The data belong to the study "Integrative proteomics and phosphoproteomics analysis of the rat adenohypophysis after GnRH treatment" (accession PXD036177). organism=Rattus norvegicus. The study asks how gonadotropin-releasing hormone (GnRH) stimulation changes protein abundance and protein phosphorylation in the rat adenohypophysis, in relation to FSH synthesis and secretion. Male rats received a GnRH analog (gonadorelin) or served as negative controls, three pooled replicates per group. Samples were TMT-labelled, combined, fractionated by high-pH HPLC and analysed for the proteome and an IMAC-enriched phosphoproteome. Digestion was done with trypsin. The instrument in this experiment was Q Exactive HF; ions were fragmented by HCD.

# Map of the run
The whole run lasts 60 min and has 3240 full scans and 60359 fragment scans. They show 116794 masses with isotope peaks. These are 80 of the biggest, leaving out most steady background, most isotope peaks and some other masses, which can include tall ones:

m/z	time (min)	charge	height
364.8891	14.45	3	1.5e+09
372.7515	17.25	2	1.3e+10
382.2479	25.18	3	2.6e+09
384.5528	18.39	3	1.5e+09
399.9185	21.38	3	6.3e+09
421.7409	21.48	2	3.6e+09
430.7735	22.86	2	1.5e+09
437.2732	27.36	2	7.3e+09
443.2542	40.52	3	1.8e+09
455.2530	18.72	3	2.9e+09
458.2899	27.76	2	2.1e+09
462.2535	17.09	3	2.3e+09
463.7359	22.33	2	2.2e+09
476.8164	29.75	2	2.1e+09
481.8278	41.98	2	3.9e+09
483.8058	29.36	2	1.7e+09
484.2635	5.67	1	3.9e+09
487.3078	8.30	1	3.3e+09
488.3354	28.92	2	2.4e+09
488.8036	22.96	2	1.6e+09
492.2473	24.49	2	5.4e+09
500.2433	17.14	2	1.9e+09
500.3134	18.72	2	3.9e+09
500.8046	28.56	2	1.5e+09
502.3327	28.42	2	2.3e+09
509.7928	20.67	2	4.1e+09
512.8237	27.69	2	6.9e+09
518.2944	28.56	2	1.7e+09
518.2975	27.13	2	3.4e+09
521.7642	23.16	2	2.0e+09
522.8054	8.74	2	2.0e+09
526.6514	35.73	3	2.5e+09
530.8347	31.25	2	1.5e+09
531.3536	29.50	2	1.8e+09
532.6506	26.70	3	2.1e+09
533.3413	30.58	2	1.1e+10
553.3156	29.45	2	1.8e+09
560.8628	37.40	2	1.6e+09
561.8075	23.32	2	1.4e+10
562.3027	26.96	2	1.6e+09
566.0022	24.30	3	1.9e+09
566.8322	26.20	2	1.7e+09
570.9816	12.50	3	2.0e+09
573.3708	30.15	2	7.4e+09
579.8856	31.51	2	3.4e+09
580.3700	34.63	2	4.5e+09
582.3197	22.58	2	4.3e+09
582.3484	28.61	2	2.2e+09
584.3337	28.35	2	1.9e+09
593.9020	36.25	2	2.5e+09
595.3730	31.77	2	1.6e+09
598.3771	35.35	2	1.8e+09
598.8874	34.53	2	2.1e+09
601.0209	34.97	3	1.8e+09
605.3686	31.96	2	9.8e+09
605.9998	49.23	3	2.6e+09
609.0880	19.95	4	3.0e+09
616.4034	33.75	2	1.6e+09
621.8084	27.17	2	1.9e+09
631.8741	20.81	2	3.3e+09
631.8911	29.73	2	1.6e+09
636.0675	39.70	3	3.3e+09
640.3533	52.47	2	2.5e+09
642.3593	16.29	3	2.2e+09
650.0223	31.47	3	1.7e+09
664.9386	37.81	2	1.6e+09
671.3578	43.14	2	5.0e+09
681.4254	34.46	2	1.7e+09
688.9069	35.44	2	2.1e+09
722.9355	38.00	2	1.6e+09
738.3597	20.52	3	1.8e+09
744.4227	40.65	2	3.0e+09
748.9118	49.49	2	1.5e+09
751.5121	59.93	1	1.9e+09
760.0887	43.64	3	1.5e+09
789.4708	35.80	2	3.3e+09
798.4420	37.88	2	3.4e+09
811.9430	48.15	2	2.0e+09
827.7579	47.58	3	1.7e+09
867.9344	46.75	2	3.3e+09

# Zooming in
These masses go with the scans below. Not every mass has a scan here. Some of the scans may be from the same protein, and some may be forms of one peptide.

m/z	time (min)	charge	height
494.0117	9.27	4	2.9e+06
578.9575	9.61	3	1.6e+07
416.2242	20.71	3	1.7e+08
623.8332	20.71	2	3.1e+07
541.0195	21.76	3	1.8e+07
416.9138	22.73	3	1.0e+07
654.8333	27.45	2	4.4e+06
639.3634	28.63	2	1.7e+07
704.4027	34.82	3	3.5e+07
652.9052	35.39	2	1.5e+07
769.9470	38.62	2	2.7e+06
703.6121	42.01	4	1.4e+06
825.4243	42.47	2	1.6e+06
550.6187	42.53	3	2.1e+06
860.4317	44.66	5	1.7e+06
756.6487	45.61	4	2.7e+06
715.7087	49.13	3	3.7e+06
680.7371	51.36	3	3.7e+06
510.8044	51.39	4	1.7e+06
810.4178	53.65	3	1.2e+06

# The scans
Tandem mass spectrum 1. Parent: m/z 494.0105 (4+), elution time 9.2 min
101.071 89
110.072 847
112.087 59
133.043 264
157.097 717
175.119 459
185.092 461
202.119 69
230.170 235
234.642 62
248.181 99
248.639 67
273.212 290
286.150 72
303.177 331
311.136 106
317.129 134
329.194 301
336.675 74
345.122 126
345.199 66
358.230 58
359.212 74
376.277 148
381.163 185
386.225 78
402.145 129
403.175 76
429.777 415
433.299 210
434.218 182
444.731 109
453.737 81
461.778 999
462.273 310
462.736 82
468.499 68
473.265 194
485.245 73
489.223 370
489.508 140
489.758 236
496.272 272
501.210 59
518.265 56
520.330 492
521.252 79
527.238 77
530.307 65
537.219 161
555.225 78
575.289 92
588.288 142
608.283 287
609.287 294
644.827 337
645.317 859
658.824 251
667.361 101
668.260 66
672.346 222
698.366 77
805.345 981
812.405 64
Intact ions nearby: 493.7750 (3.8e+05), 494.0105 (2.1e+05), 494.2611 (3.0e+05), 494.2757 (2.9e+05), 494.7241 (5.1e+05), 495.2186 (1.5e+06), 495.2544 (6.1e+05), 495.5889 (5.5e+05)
What each peak is:
ion	m/z
y1 +K[TMT6plex]	376.277
y2 +G	433.299
y3 +S	520.330
y4++ +H	329.194
b1 +[TMT6plex]-Q	358.230
b2 +C[Carbamidomethyl]	518.265
b8++	609.287
b9++ +V	658.824
b10+++ +H	485.245
precursor-H2O++++	489.508
precursor-NH3++++	489.758
imm. Q	101.071
imm. H	110.072
imm. R-NH3	112.087
imm. C(cam)	133.043
cleaved tag	230.170
Call: [TMT6plex]-QC[Carbamidomethyl]C[Carbamidomethyl]GTRPQVHSGK[TMT6plex] (confident, 99%)

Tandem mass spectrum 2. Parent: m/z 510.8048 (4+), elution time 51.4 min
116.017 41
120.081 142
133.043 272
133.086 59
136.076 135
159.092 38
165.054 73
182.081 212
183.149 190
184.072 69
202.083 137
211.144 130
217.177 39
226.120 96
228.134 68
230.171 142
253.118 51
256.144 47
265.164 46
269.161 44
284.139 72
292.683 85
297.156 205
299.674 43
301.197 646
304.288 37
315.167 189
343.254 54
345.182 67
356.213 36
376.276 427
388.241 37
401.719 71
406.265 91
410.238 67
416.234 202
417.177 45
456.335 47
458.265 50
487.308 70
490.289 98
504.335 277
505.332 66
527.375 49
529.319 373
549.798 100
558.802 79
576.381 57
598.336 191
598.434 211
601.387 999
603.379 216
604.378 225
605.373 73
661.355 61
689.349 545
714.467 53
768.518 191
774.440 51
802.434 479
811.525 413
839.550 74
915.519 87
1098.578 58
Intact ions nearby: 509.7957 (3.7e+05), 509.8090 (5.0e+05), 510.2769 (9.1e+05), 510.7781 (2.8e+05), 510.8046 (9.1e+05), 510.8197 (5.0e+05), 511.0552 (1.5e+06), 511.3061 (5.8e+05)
What each peak is:
ion	m/z
y1 +K[TMT6plex]	376.276
y2 +Q	504.335
y3 +P	601.387
y3++	301.197
y4 +L	714.467
y5 +P	811.525
y5++	406.265
b2 +[TMT6plex]-DA	416.234
b3 +L	529.319
b4 +C[Carbamidomethyl]	689.349
b5 +L	802.434
b6 +I	915.519
y2-NH3	487.308
y3-NH3++	292.683
b8-H2O	1098.578
a2	388.241
a4	661.355
a5	774.440
internal IP-CO	183.149
internal NS-H2O	184.072
internal NS	202.083
internal IP	211.144
internal PQ	226.120
internal IN	228.134
internal INS-H2O	297.156
internal INS	315.167
imm. C(cam)	133.043
cleaved tag	230.171
Call: [TMT6plex]-DALC[Carbamidomethyl]LINSIPLPQK[TMT6plex] (confident, 99%)

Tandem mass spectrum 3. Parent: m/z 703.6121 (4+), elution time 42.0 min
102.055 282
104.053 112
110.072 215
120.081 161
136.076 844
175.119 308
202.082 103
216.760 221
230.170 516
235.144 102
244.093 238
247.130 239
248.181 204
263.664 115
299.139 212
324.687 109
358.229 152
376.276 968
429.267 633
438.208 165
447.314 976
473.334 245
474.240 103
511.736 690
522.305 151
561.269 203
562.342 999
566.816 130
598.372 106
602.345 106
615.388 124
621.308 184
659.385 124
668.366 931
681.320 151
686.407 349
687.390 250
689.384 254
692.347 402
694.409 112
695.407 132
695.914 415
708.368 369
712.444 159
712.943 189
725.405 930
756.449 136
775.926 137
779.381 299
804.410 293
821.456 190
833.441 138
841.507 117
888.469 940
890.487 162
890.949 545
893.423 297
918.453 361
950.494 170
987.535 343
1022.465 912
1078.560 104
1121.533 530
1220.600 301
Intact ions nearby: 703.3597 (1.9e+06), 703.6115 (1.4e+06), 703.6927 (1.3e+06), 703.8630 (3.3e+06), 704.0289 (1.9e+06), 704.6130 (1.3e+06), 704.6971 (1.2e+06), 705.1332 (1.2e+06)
What each peak is: none made
Call: unassigned

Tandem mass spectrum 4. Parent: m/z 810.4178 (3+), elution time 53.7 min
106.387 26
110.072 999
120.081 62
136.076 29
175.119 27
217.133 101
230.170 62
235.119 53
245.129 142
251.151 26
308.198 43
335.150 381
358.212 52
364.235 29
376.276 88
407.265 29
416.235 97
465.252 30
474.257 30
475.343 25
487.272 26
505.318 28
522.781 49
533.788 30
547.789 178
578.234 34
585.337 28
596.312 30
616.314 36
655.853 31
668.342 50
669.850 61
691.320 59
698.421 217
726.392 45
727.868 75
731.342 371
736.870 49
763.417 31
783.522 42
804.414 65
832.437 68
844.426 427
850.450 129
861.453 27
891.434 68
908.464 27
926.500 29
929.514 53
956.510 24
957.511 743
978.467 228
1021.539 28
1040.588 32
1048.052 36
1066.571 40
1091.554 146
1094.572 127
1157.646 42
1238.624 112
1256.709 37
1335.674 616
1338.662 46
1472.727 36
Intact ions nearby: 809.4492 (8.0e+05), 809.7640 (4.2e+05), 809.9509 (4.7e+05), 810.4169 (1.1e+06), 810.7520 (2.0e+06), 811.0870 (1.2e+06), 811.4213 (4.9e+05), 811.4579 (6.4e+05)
What each peak is:
ion	m/z
y1 +R	175.119
y2 +C[Carbamidomethyl]	335.150
y4 +QD	578.234
y5 +L	691.320
y7 +SI	891.434
y8 +S	978.467
y9 +L	1091.554
y10 +F	1238.624
y11 +P	1335.674
y11++	668.342
y12 +H	1472.727
y12++	736.870
b2 +[TMT6plex]-AD	416.235
b3 +A	487.272
b4 +E	616.314
b5 +D	731.342
b6 +L	844.426
b7 +L	957.511
b8 +H	1094.572
b8++	547.789
b9++ +P	596.312
b10++ +F	669.850
b11++ +L	726.392
b15++	926.500
b17++ +QD	1048.052
y12-H2O++	727.868
a7	929.514
a8	1066.571
internal PF-CO	217.133
internal HP	235.119
internal PF	245.129
internal LH	251.151
internal PFL	358.212
internal LLH	364.235
imm. H	110.072
imm. F	120.081
cleaved tag	230.170
Call: [TMT6plex]-ADAEDLLHPFLSSILQDC[Carbamidomethyl]R (confident, 99%)

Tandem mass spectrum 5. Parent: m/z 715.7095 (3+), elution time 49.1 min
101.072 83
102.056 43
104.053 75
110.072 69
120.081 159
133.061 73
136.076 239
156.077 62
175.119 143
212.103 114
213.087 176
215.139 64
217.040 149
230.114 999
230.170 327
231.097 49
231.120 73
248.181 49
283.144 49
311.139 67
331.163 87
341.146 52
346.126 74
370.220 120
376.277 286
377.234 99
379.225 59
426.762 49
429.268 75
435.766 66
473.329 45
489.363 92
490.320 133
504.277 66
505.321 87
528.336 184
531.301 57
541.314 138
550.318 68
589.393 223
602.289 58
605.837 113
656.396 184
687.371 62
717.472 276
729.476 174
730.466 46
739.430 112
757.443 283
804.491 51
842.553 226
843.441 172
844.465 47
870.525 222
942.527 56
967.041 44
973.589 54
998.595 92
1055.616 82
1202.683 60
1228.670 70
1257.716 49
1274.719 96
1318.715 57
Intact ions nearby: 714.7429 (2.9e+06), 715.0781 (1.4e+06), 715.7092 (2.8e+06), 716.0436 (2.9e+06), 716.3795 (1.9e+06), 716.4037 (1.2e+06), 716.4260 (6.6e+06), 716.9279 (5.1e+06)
What each peak is:
ion	m/z
y1 +N	133.061
y2 +P	230.114
y3 +T	331.163
b2 +[TMT6plex]-QA	429.268
b3 +V	528.336
b4 +Q	656.396
b5 +T	757.443
b6 +I	870.525
b7 +Q	998.595
b9 +TE	1228.670
y2-H2O	212.103
y2-NH3	213.087
b5-H2O	739.430
imm. Q	101.072
imm. E	102.056
imm. F	120.081
imm. Y	136.076
cleaved tag	230.170
Call: [TMT6plex]-QAVQTIQTEYFYLTPN (confident, 99%)

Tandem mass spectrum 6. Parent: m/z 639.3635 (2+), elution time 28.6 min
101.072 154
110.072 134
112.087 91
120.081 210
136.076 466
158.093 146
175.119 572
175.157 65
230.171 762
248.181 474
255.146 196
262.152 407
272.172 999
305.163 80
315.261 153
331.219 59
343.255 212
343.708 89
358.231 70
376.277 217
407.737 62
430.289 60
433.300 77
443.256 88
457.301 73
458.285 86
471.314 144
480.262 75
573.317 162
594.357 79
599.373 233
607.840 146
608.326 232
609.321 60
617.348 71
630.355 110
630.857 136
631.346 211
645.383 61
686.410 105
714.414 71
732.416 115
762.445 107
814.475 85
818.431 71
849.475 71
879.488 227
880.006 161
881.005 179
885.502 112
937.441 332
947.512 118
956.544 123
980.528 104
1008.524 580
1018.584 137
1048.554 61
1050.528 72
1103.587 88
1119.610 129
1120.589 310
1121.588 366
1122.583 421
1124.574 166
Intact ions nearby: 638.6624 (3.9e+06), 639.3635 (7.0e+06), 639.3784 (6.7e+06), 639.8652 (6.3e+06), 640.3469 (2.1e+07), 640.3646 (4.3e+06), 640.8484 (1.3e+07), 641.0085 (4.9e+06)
What each peak is:
ion	m/z
y1 +R	175.119
y8	947.512
b1 +[TMT6plex]-T	331.219
b3 +NQ	573.317
b4 +I	686.410
b5 +Q	814.475
b6 +A	885.502
b7 +A	956.544
b8 +F	1103.587
y1-NH3	158.093
y2-NH3	305.163
precursor-H2O++	630.355
precursor-NH3++	630.857
imm. Q	101.072
imm. R-NH3	112.087
imm. F	120.081
cleaved tag	230.171
Call: [TMT6plex]-TNQIQAAFR (confident, 99%)

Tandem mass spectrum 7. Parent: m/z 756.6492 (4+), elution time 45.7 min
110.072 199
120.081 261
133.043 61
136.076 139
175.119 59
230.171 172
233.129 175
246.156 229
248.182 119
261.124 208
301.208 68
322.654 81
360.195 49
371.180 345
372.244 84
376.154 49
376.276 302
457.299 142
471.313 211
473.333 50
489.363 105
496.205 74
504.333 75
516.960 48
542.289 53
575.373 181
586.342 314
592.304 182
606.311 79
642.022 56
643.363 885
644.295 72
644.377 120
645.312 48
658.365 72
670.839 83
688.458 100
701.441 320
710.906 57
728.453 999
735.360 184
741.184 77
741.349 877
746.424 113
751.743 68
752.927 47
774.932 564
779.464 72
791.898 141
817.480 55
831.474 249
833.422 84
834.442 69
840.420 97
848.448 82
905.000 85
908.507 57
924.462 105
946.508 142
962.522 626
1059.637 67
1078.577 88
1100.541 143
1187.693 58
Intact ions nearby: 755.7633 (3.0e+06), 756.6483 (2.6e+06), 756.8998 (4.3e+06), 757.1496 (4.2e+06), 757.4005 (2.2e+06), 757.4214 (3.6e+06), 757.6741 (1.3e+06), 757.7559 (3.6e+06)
What each peak is:
ion	m/z
y1 +R	175.119
y2 +A	246.156
y6	644.295
y6++	322.654
y7 +P	741.349
y7++	371.180
y8 +V	840.420
y10 +PY	1100.541
b10++	710.906
b11++ +A	746.424
b12++ +G	774.932
b12+++	516.960
b13++ +I	831.474
b14++ +F	905.000
b15++ +D	962.522
b15+++	642.022
internal PYV	360.195
internal DPY	376.154
internal PPEGD	496.205
imm. H	110.072
imm. F	120.081
imm. C(cam)	133.043
imm. Y	136.076
cleaved tag	230.171
Call: [TMT6plex]-LERPIHLAC[Carbamidomethyl]TAGIFDPYVPPEGDAR (fairly confident, 90%)

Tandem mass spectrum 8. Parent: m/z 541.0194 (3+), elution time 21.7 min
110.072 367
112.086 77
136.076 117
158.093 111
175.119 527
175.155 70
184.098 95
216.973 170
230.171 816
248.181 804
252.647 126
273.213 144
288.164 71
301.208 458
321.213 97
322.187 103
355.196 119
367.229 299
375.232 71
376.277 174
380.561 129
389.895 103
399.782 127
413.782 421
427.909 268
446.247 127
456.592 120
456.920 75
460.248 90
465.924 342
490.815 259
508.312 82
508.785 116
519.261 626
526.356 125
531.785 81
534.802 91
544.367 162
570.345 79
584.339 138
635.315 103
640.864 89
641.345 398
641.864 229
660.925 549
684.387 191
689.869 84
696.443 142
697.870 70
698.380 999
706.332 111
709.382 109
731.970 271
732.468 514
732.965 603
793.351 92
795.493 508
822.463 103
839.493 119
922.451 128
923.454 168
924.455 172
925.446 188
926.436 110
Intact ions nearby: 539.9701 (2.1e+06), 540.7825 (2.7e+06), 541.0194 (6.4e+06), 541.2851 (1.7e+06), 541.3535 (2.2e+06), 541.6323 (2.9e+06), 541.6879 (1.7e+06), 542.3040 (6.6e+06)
What each peak is:
ion	m/z
y1 +K[TMT6plex]	376.277
y3 +PA	544.367
y4++ +P	321.213
y6 +PG	795.493
y9++ +PAK[TMT6plex]	660.925
b1 +[TMT6plex]-A	301.208
b4++ +PAK[TMT6plex]	413.782
b6++ +PG	490.815
y3-H2O	526.356
a1	273.213
cleaved tag	230.171
Call: [TMT6plex]-APAK[TMT6plex]PGPPAK[TMT6plex] (confident, 99%)

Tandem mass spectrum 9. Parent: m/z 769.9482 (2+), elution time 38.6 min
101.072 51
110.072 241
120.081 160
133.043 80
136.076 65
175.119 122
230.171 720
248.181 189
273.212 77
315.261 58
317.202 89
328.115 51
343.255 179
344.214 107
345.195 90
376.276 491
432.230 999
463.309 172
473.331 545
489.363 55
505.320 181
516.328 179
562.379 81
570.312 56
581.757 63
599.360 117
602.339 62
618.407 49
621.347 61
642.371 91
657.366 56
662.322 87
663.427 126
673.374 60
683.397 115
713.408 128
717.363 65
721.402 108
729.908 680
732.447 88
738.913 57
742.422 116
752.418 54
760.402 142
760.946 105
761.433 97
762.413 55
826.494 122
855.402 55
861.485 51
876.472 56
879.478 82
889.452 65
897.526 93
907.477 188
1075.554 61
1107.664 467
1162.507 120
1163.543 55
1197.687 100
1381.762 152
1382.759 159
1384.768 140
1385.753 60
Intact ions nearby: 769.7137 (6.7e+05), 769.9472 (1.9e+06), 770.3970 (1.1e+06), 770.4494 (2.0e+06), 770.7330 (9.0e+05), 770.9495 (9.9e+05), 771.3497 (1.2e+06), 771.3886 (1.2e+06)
What each peak is:
ion	m/z
y1 +K[TMT6plex]	376.276
y2 +S	463.309
y3 +V	562.379
y4 +T	663.427
y5 +Y	826.494
y6 +A	897.526
y8 +PL	1107.664
b1 +[TMT6plex]-S	317.202
b2 +D	432.230
b4 +PL	642.371
b5 +A	713.408
b6 +Y	876.472
precursor-H2O++	760.946
precursor-NH3++	761.433
imm. Y	136.076
cleaved tag	230.171
Call: [TMT6plex]-SDPLAYTVSK[TMT6plex] (confident, 99%)

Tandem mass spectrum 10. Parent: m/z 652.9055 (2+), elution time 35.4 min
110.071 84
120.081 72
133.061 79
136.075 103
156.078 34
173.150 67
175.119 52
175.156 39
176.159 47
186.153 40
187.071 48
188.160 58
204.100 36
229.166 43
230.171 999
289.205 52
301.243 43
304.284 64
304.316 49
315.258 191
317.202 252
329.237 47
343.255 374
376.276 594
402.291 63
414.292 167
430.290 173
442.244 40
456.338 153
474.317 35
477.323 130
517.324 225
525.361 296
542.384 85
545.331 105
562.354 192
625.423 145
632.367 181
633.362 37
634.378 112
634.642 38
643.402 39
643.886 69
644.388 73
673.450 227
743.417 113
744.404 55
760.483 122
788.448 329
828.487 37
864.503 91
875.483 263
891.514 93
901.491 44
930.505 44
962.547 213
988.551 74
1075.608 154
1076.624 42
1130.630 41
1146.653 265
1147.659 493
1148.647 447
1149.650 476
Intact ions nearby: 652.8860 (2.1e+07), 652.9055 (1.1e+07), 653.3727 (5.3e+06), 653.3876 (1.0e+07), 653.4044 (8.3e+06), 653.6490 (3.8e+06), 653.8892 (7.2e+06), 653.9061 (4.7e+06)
What each peak is:
ion	m/z
y1 +K[TMT6plex]	376.276
y2 +T	477.323
y4 +PV	673.450
y5 +S	760.483
y6 +M	891.514
y7 +A	962.547
b1 +[TMT6plex]-I	343.255
b2 +A	414.292
b3 +M	545.331
b4 +S	632.367
b6 +PV	828.487
a1	315.258
precursor-NH3++	644.388
cleaved tag	230.171
Call: [TMT6plex]-IAMSPVTK[TMT6plex] (confident, 99%)

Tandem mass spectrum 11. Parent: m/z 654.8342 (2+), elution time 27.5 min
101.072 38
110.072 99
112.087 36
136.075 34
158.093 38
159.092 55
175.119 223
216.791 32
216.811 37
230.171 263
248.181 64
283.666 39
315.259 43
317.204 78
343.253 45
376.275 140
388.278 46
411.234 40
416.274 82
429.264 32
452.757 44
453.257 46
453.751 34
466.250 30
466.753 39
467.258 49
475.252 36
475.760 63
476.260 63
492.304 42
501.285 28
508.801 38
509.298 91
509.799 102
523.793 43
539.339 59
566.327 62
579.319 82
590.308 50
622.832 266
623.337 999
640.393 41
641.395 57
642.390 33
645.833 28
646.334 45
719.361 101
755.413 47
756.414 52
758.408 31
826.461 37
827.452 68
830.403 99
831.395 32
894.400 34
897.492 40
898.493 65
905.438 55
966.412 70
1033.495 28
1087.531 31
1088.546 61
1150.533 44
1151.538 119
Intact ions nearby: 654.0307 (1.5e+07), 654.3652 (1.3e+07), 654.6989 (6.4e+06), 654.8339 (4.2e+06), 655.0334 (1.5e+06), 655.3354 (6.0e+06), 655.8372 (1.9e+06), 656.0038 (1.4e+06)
What each peak is:
ion	m/z
y1 +R	175.119
y7	966.412
b1 +[TMT6plex]-I	343.253
b3 +C[Carbamidomethyl]S	590.308
b4 +E	719.361
b5 +W	905.438
b6 +Q	1033.495
y1-NH3	158.093
a1	315.259
precursor-H2O++	645.833
imm. Q	101.072
imm. R-NH3	112.087
imm. W	159.092
cleaved tag	230.171
Call: [TMT6plex]-IC[Carbamidomethyl]SEWQTR (fairly confident, 90%)

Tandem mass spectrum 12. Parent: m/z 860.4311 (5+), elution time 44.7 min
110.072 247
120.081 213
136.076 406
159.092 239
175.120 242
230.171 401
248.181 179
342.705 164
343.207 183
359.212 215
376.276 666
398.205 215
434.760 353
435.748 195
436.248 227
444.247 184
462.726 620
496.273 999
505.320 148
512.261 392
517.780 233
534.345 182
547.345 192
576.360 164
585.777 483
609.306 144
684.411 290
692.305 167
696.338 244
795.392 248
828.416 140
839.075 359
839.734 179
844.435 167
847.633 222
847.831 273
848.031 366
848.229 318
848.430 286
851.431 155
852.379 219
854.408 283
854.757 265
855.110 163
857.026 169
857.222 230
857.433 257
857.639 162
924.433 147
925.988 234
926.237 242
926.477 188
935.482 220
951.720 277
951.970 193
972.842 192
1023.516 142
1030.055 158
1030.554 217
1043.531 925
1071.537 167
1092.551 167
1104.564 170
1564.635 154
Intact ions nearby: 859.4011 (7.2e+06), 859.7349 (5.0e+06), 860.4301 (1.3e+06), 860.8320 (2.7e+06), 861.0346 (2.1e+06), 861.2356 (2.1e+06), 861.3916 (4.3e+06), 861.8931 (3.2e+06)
What each peak is:
ion	m/z
y1 +K[TMT6plex]	376.276
y2 +E	505.320
y3 +A	576.360
y14++	1030.055
y20+++	972.842
y22+++ +PD	1043.531
y23+++ +M[Oxidation]	1092.551
b1 +[TMT6plex]-E	359.212
b2 +H	496.273
b4++ +PW[Oxidation]	398.205
b5++ +E	462.726
b6 +V	1023.516
b6++	512.261
b7++ +M[Oxidation]	585.777
precursor-CH4SO^5	847.633
precursor-NH3^5	857.026
imm. H	110.072
imm. F	120.081
imm. Y	136.076
imm. W	159.092
cleaved tag	230.171
precursor-CH4SO^5 13C	847.831
precursor-CH4SO^5 13C2	848.031
precursor-CH4SO^5 13C3	848.229
precursor-NH3^5 13C	857.222
y14++ 13C	1030.554
Call: [TMT6plex]-EHPW[Oxidation]EVM[Oxidation]PDLYFYRDPEEIEK[TMT6plex]EEQAAAEK[TMT6plex] (doubtful, 25%); [TMT6plex]-EHP[Oxidation]WEVM[Oxidation]PDLYFYRDPEEIEK[TMT6plex]EEQAAAEK[TMT6plex] (doubtful, 15%)
The site of the modification is ambiguous.

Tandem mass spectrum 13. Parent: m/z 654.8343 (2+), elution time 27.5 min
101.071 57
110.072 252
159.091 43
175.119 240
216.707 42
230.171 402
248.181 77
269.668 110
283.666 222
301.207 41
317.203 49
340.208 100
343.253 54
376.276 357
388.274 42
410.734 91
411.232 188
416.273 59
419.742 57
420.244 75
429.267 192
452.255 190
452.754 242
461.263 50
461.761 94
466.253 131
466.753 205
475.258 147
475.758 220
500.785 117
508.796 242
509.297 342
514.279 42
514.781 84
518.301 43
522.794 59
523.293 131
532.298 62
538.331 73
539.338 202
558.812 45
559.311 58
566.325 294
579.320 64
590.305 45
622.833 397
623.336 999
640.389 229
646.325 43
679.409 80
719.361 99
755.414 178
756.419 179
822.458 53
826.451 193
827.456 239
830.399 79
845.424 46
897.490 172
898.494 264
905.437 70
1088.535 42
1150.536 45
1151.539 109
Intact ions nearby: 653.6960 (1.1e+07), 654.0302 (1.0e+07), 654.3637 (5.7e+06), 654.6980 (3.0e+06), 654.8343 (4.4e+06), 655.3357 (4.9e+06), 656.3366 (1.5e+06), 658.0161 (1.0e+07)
Same precursor as scan 11 and at about the same time. Shared peaks include scan 11's b1, b4, b5 and y1.
What each peak is:
ion	m/z
y1 +R	175.119
y4 +WQT	590.305
b1 +[TMT6plex]-I	343.253
b4 +C[Carbamidomethyl]SE	719.361
b5 +W	905.437
precursor-NH3++	646.325
imm. Q	101.071
imm. W	159.091
cleaved tag	230.171
Call: [TMT6plex]-IC[Carbamidomethyl]SEWQTR (fairly confident, 90%)

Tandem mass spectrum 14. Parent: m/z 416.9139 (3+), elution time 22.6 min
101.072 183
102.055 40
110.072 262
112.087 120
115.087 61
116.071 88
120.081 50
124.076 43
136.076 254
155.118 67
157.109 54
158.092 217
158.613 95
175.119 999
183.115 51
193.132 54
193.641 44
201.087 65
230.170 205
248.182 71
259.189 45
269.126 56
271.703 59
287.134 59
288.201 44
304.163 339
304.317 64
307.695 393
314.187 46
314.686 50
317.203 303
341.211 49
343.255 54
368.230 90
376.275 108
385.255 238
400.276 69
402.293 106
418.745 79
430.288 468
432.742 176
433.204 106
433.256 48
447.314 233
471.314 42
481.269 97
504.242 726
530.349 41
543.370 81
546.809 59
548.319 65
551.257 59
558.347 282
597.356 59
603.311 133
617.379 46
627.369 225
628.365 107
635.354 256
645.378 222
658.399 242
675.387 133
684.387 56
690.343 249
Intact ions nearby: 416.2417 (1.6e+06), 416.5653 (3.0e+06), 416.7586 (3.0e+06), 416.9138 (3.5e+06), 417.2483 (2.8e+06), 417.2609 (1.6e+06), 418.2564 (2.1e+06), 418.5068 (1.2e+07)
What each peak is:
ion	m/z
y1 +R	175.119
y2 +I	288.201
y3 +P	385.255
y3++	193.132
y4 +Y	548.319
y5 +S	635.354
b1++ +[TMT6plex]-R	193.641
b3++ +LD	307.695
b5++ +SY	432.742
b6++ +P	481.269
y1-H2O	157.109
y1-NH3	158.092
y3-NH3	368.230
b3-NH3	597.356
b4-NH3	684.387
imm. R-NH3	112.087
imm. Y	136.076
cleaved tag	230.170
Call: [TMT6plex]-RLDSYPIR (confident, 99%)

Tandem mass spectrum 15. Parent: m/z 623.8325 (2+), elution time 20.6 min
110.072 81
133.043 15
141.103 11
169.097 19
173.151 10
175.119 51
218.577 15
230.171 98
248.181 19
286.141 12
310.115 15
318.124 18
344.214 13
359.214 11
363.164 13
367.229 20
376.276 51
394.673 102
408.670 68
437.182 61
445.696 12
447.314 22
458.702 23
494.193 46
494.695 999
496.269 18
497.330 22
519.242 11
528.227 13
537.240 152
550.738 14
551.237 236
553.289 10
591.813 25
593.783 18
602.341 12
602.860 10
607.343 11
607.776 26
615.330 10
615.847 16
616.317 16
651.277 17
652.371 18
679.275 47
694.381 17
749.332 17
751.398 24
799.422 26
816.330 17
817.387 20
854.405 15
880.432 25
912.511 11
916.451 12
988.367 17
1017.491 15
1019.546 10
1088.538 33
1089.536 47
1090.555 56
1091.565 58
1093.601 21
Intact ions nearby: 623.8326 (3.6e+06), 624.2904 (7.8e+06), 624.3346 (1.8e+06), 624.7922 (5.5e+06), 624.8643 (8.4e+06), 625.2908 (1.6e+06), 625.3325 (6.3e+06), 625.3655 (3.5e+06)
What each peak is:
ion	m/z
y1 +R	175.119
y5	694.381
y6 +G	751.398
y7 +E	880.432
b1 +[TMT6plex]-H	367.229
b2 +E	496.269
b3 +G	553.289
b4 +V	652.371
b5 +F	799.422
b6 +I	912.511
y2-NH3	318.124
precursor-NH3++	615.330
imm. H	110.072
imm. C(cam)	133.043
cleaved tag	230.171
Call: [TMT6plex]-HEGVFIC[Carbamidomethyl]R (fairly confident, 90%)

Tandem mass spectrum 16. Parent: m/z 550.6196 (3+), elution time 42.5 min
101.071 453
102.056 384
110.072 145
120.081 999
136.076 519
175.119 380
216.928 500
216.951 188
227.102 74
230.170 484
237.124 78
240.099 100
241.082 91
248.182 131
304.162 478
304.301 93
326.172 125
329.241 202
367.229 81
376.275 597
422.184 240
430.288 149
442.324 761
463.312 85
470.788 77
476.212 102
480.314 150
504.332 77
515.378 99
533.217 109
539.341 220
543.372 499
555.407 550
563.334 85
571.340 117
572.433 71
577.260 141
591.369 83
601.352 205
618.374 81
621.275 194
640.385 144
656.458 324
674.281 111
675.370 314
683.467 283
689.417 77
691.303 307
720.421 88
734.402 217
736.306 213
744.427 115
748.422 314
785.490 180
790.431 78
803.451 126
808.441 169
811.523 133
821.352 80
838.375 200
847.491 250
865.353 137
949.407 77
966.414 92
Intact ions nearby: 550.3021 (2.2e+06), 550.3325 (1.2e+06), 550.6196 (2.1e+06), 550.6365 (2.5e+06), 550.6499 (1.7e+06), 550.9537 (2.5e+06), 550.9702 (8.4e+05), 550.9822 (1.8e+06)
What each peak is:
ion	m/z
y1 +R	175.119
y3 +SC[Carbamidomethyl]	422.184
y5 +AQ	621.275
y6 +D	736.306
y7 +E	865.353
b2 +[TMT6plex]-LS	430.288
b3 +L	543.372
b4 +L	656.458
b5 +E	785.490
y4-NH3	533.217
a3	515.378
imm. Q	101.071
imm. E	102.056
cleaved tag	230.170
Call: [TMT6plex]-LSLLEEDAQSC[Carbamidomethyl]R (confident, 99%)

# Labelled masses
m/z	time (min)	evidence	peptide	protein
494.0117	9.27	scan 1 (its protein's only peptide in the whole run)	[TMT6plex]-QC[Carbamidomethyl]C[Carbamidomethyl]GTRPQVHSGK[TMT6plex]	Slc30a1 (rests on one peptide)
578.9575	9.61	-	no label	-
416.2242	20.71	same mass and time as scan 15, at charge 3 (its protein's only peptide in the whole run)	[TMT6plex]-HEGVFIC[Carbamidomethyl]R	Fbl (rests on one peptide)
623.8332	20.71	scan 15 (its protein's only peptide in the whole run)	[TMT6plex]-HEGVFIC[Carbamidomethyl]R	Fbl (rests on one peptide)
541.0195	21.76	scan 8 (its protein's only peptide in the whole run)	[TMT6plex]-APAK[TMT6plex]PGPPAK[TMT6plex]	Nolc1 (rests on one peptide)
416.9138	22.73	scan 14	[TMT6plex]-RLDSYPIR	Nup133
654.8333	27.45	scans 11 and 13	[TMT6plex]-IC[Carbamidomethyl]SEWQTR	Thsd4
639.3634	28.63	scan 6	[TMT6plex]-TNQIQAAFR	Rpsa
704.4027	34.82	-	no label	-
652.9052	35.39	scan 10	[TMT6plex]-IAMSPVTK[TMT6plex]	Nup133
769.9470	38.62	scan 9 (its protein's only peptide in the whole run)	[TMT6plex]-SDPLAYTVSK[TMT6plex]	Smyd3 (rests on one peptide)
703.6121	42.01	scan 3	no label	-
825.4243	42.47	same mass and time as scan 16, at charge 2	[TMT6plex]-LSLLEEDAQSC[Carbamidomethyl]R	Mms19
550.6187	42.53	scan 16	[TMT6plex]-LSLLEEDAQSC[Carbamidomethyl]R	Mms19
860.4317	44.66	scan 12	[TMT6plex]-EHPW[Oxidation]EVM[Oxidation]PDLYFYRDPEEIEK[TMT6plex]EEQAAAEK[TMT6plex] (only a guess)	Rpsa, if the peptide is right
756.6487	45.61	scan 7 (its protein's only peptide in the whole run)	[TMT6plex]-LERPIHLAC[Carbamidomethyl]TAGIFDPYVPPEGDAR	Mrpl45 (rests on one peptide)
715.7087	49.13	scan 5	[TMT6plex]-QAVQTIQTEYFYLTPN	Orm1
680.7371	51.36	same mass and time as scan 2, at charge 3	[TMT6plex]-DALC[Carbamidomethyl]LINSIPLPQK[TMT6plex]	Vps13c
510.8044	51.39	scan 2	[TMT6plex]-DALC[Carbamidomethyl]LINSIPLPQK[TMT6plex]	Vps13c
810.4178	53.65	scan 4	[TMT6plex]-ADAEDLLHPFLSSILQDC[Carbamidomethyl]R	Mms19

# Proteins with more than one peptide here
- Scans 4 and 16: 2 peptides of MMS19 nucleotide excision repair protein (Mms19, M0R6T4). These scans cover residues 340-358 and 493-504 of its 1031 residues.
- Scans 10 and 14: 2 peptides of Nuclear pore complex protein Nup133 (Nup133, D3Z8B2). These scans cover residues 127-134 and 621-628 of its 1154 residues.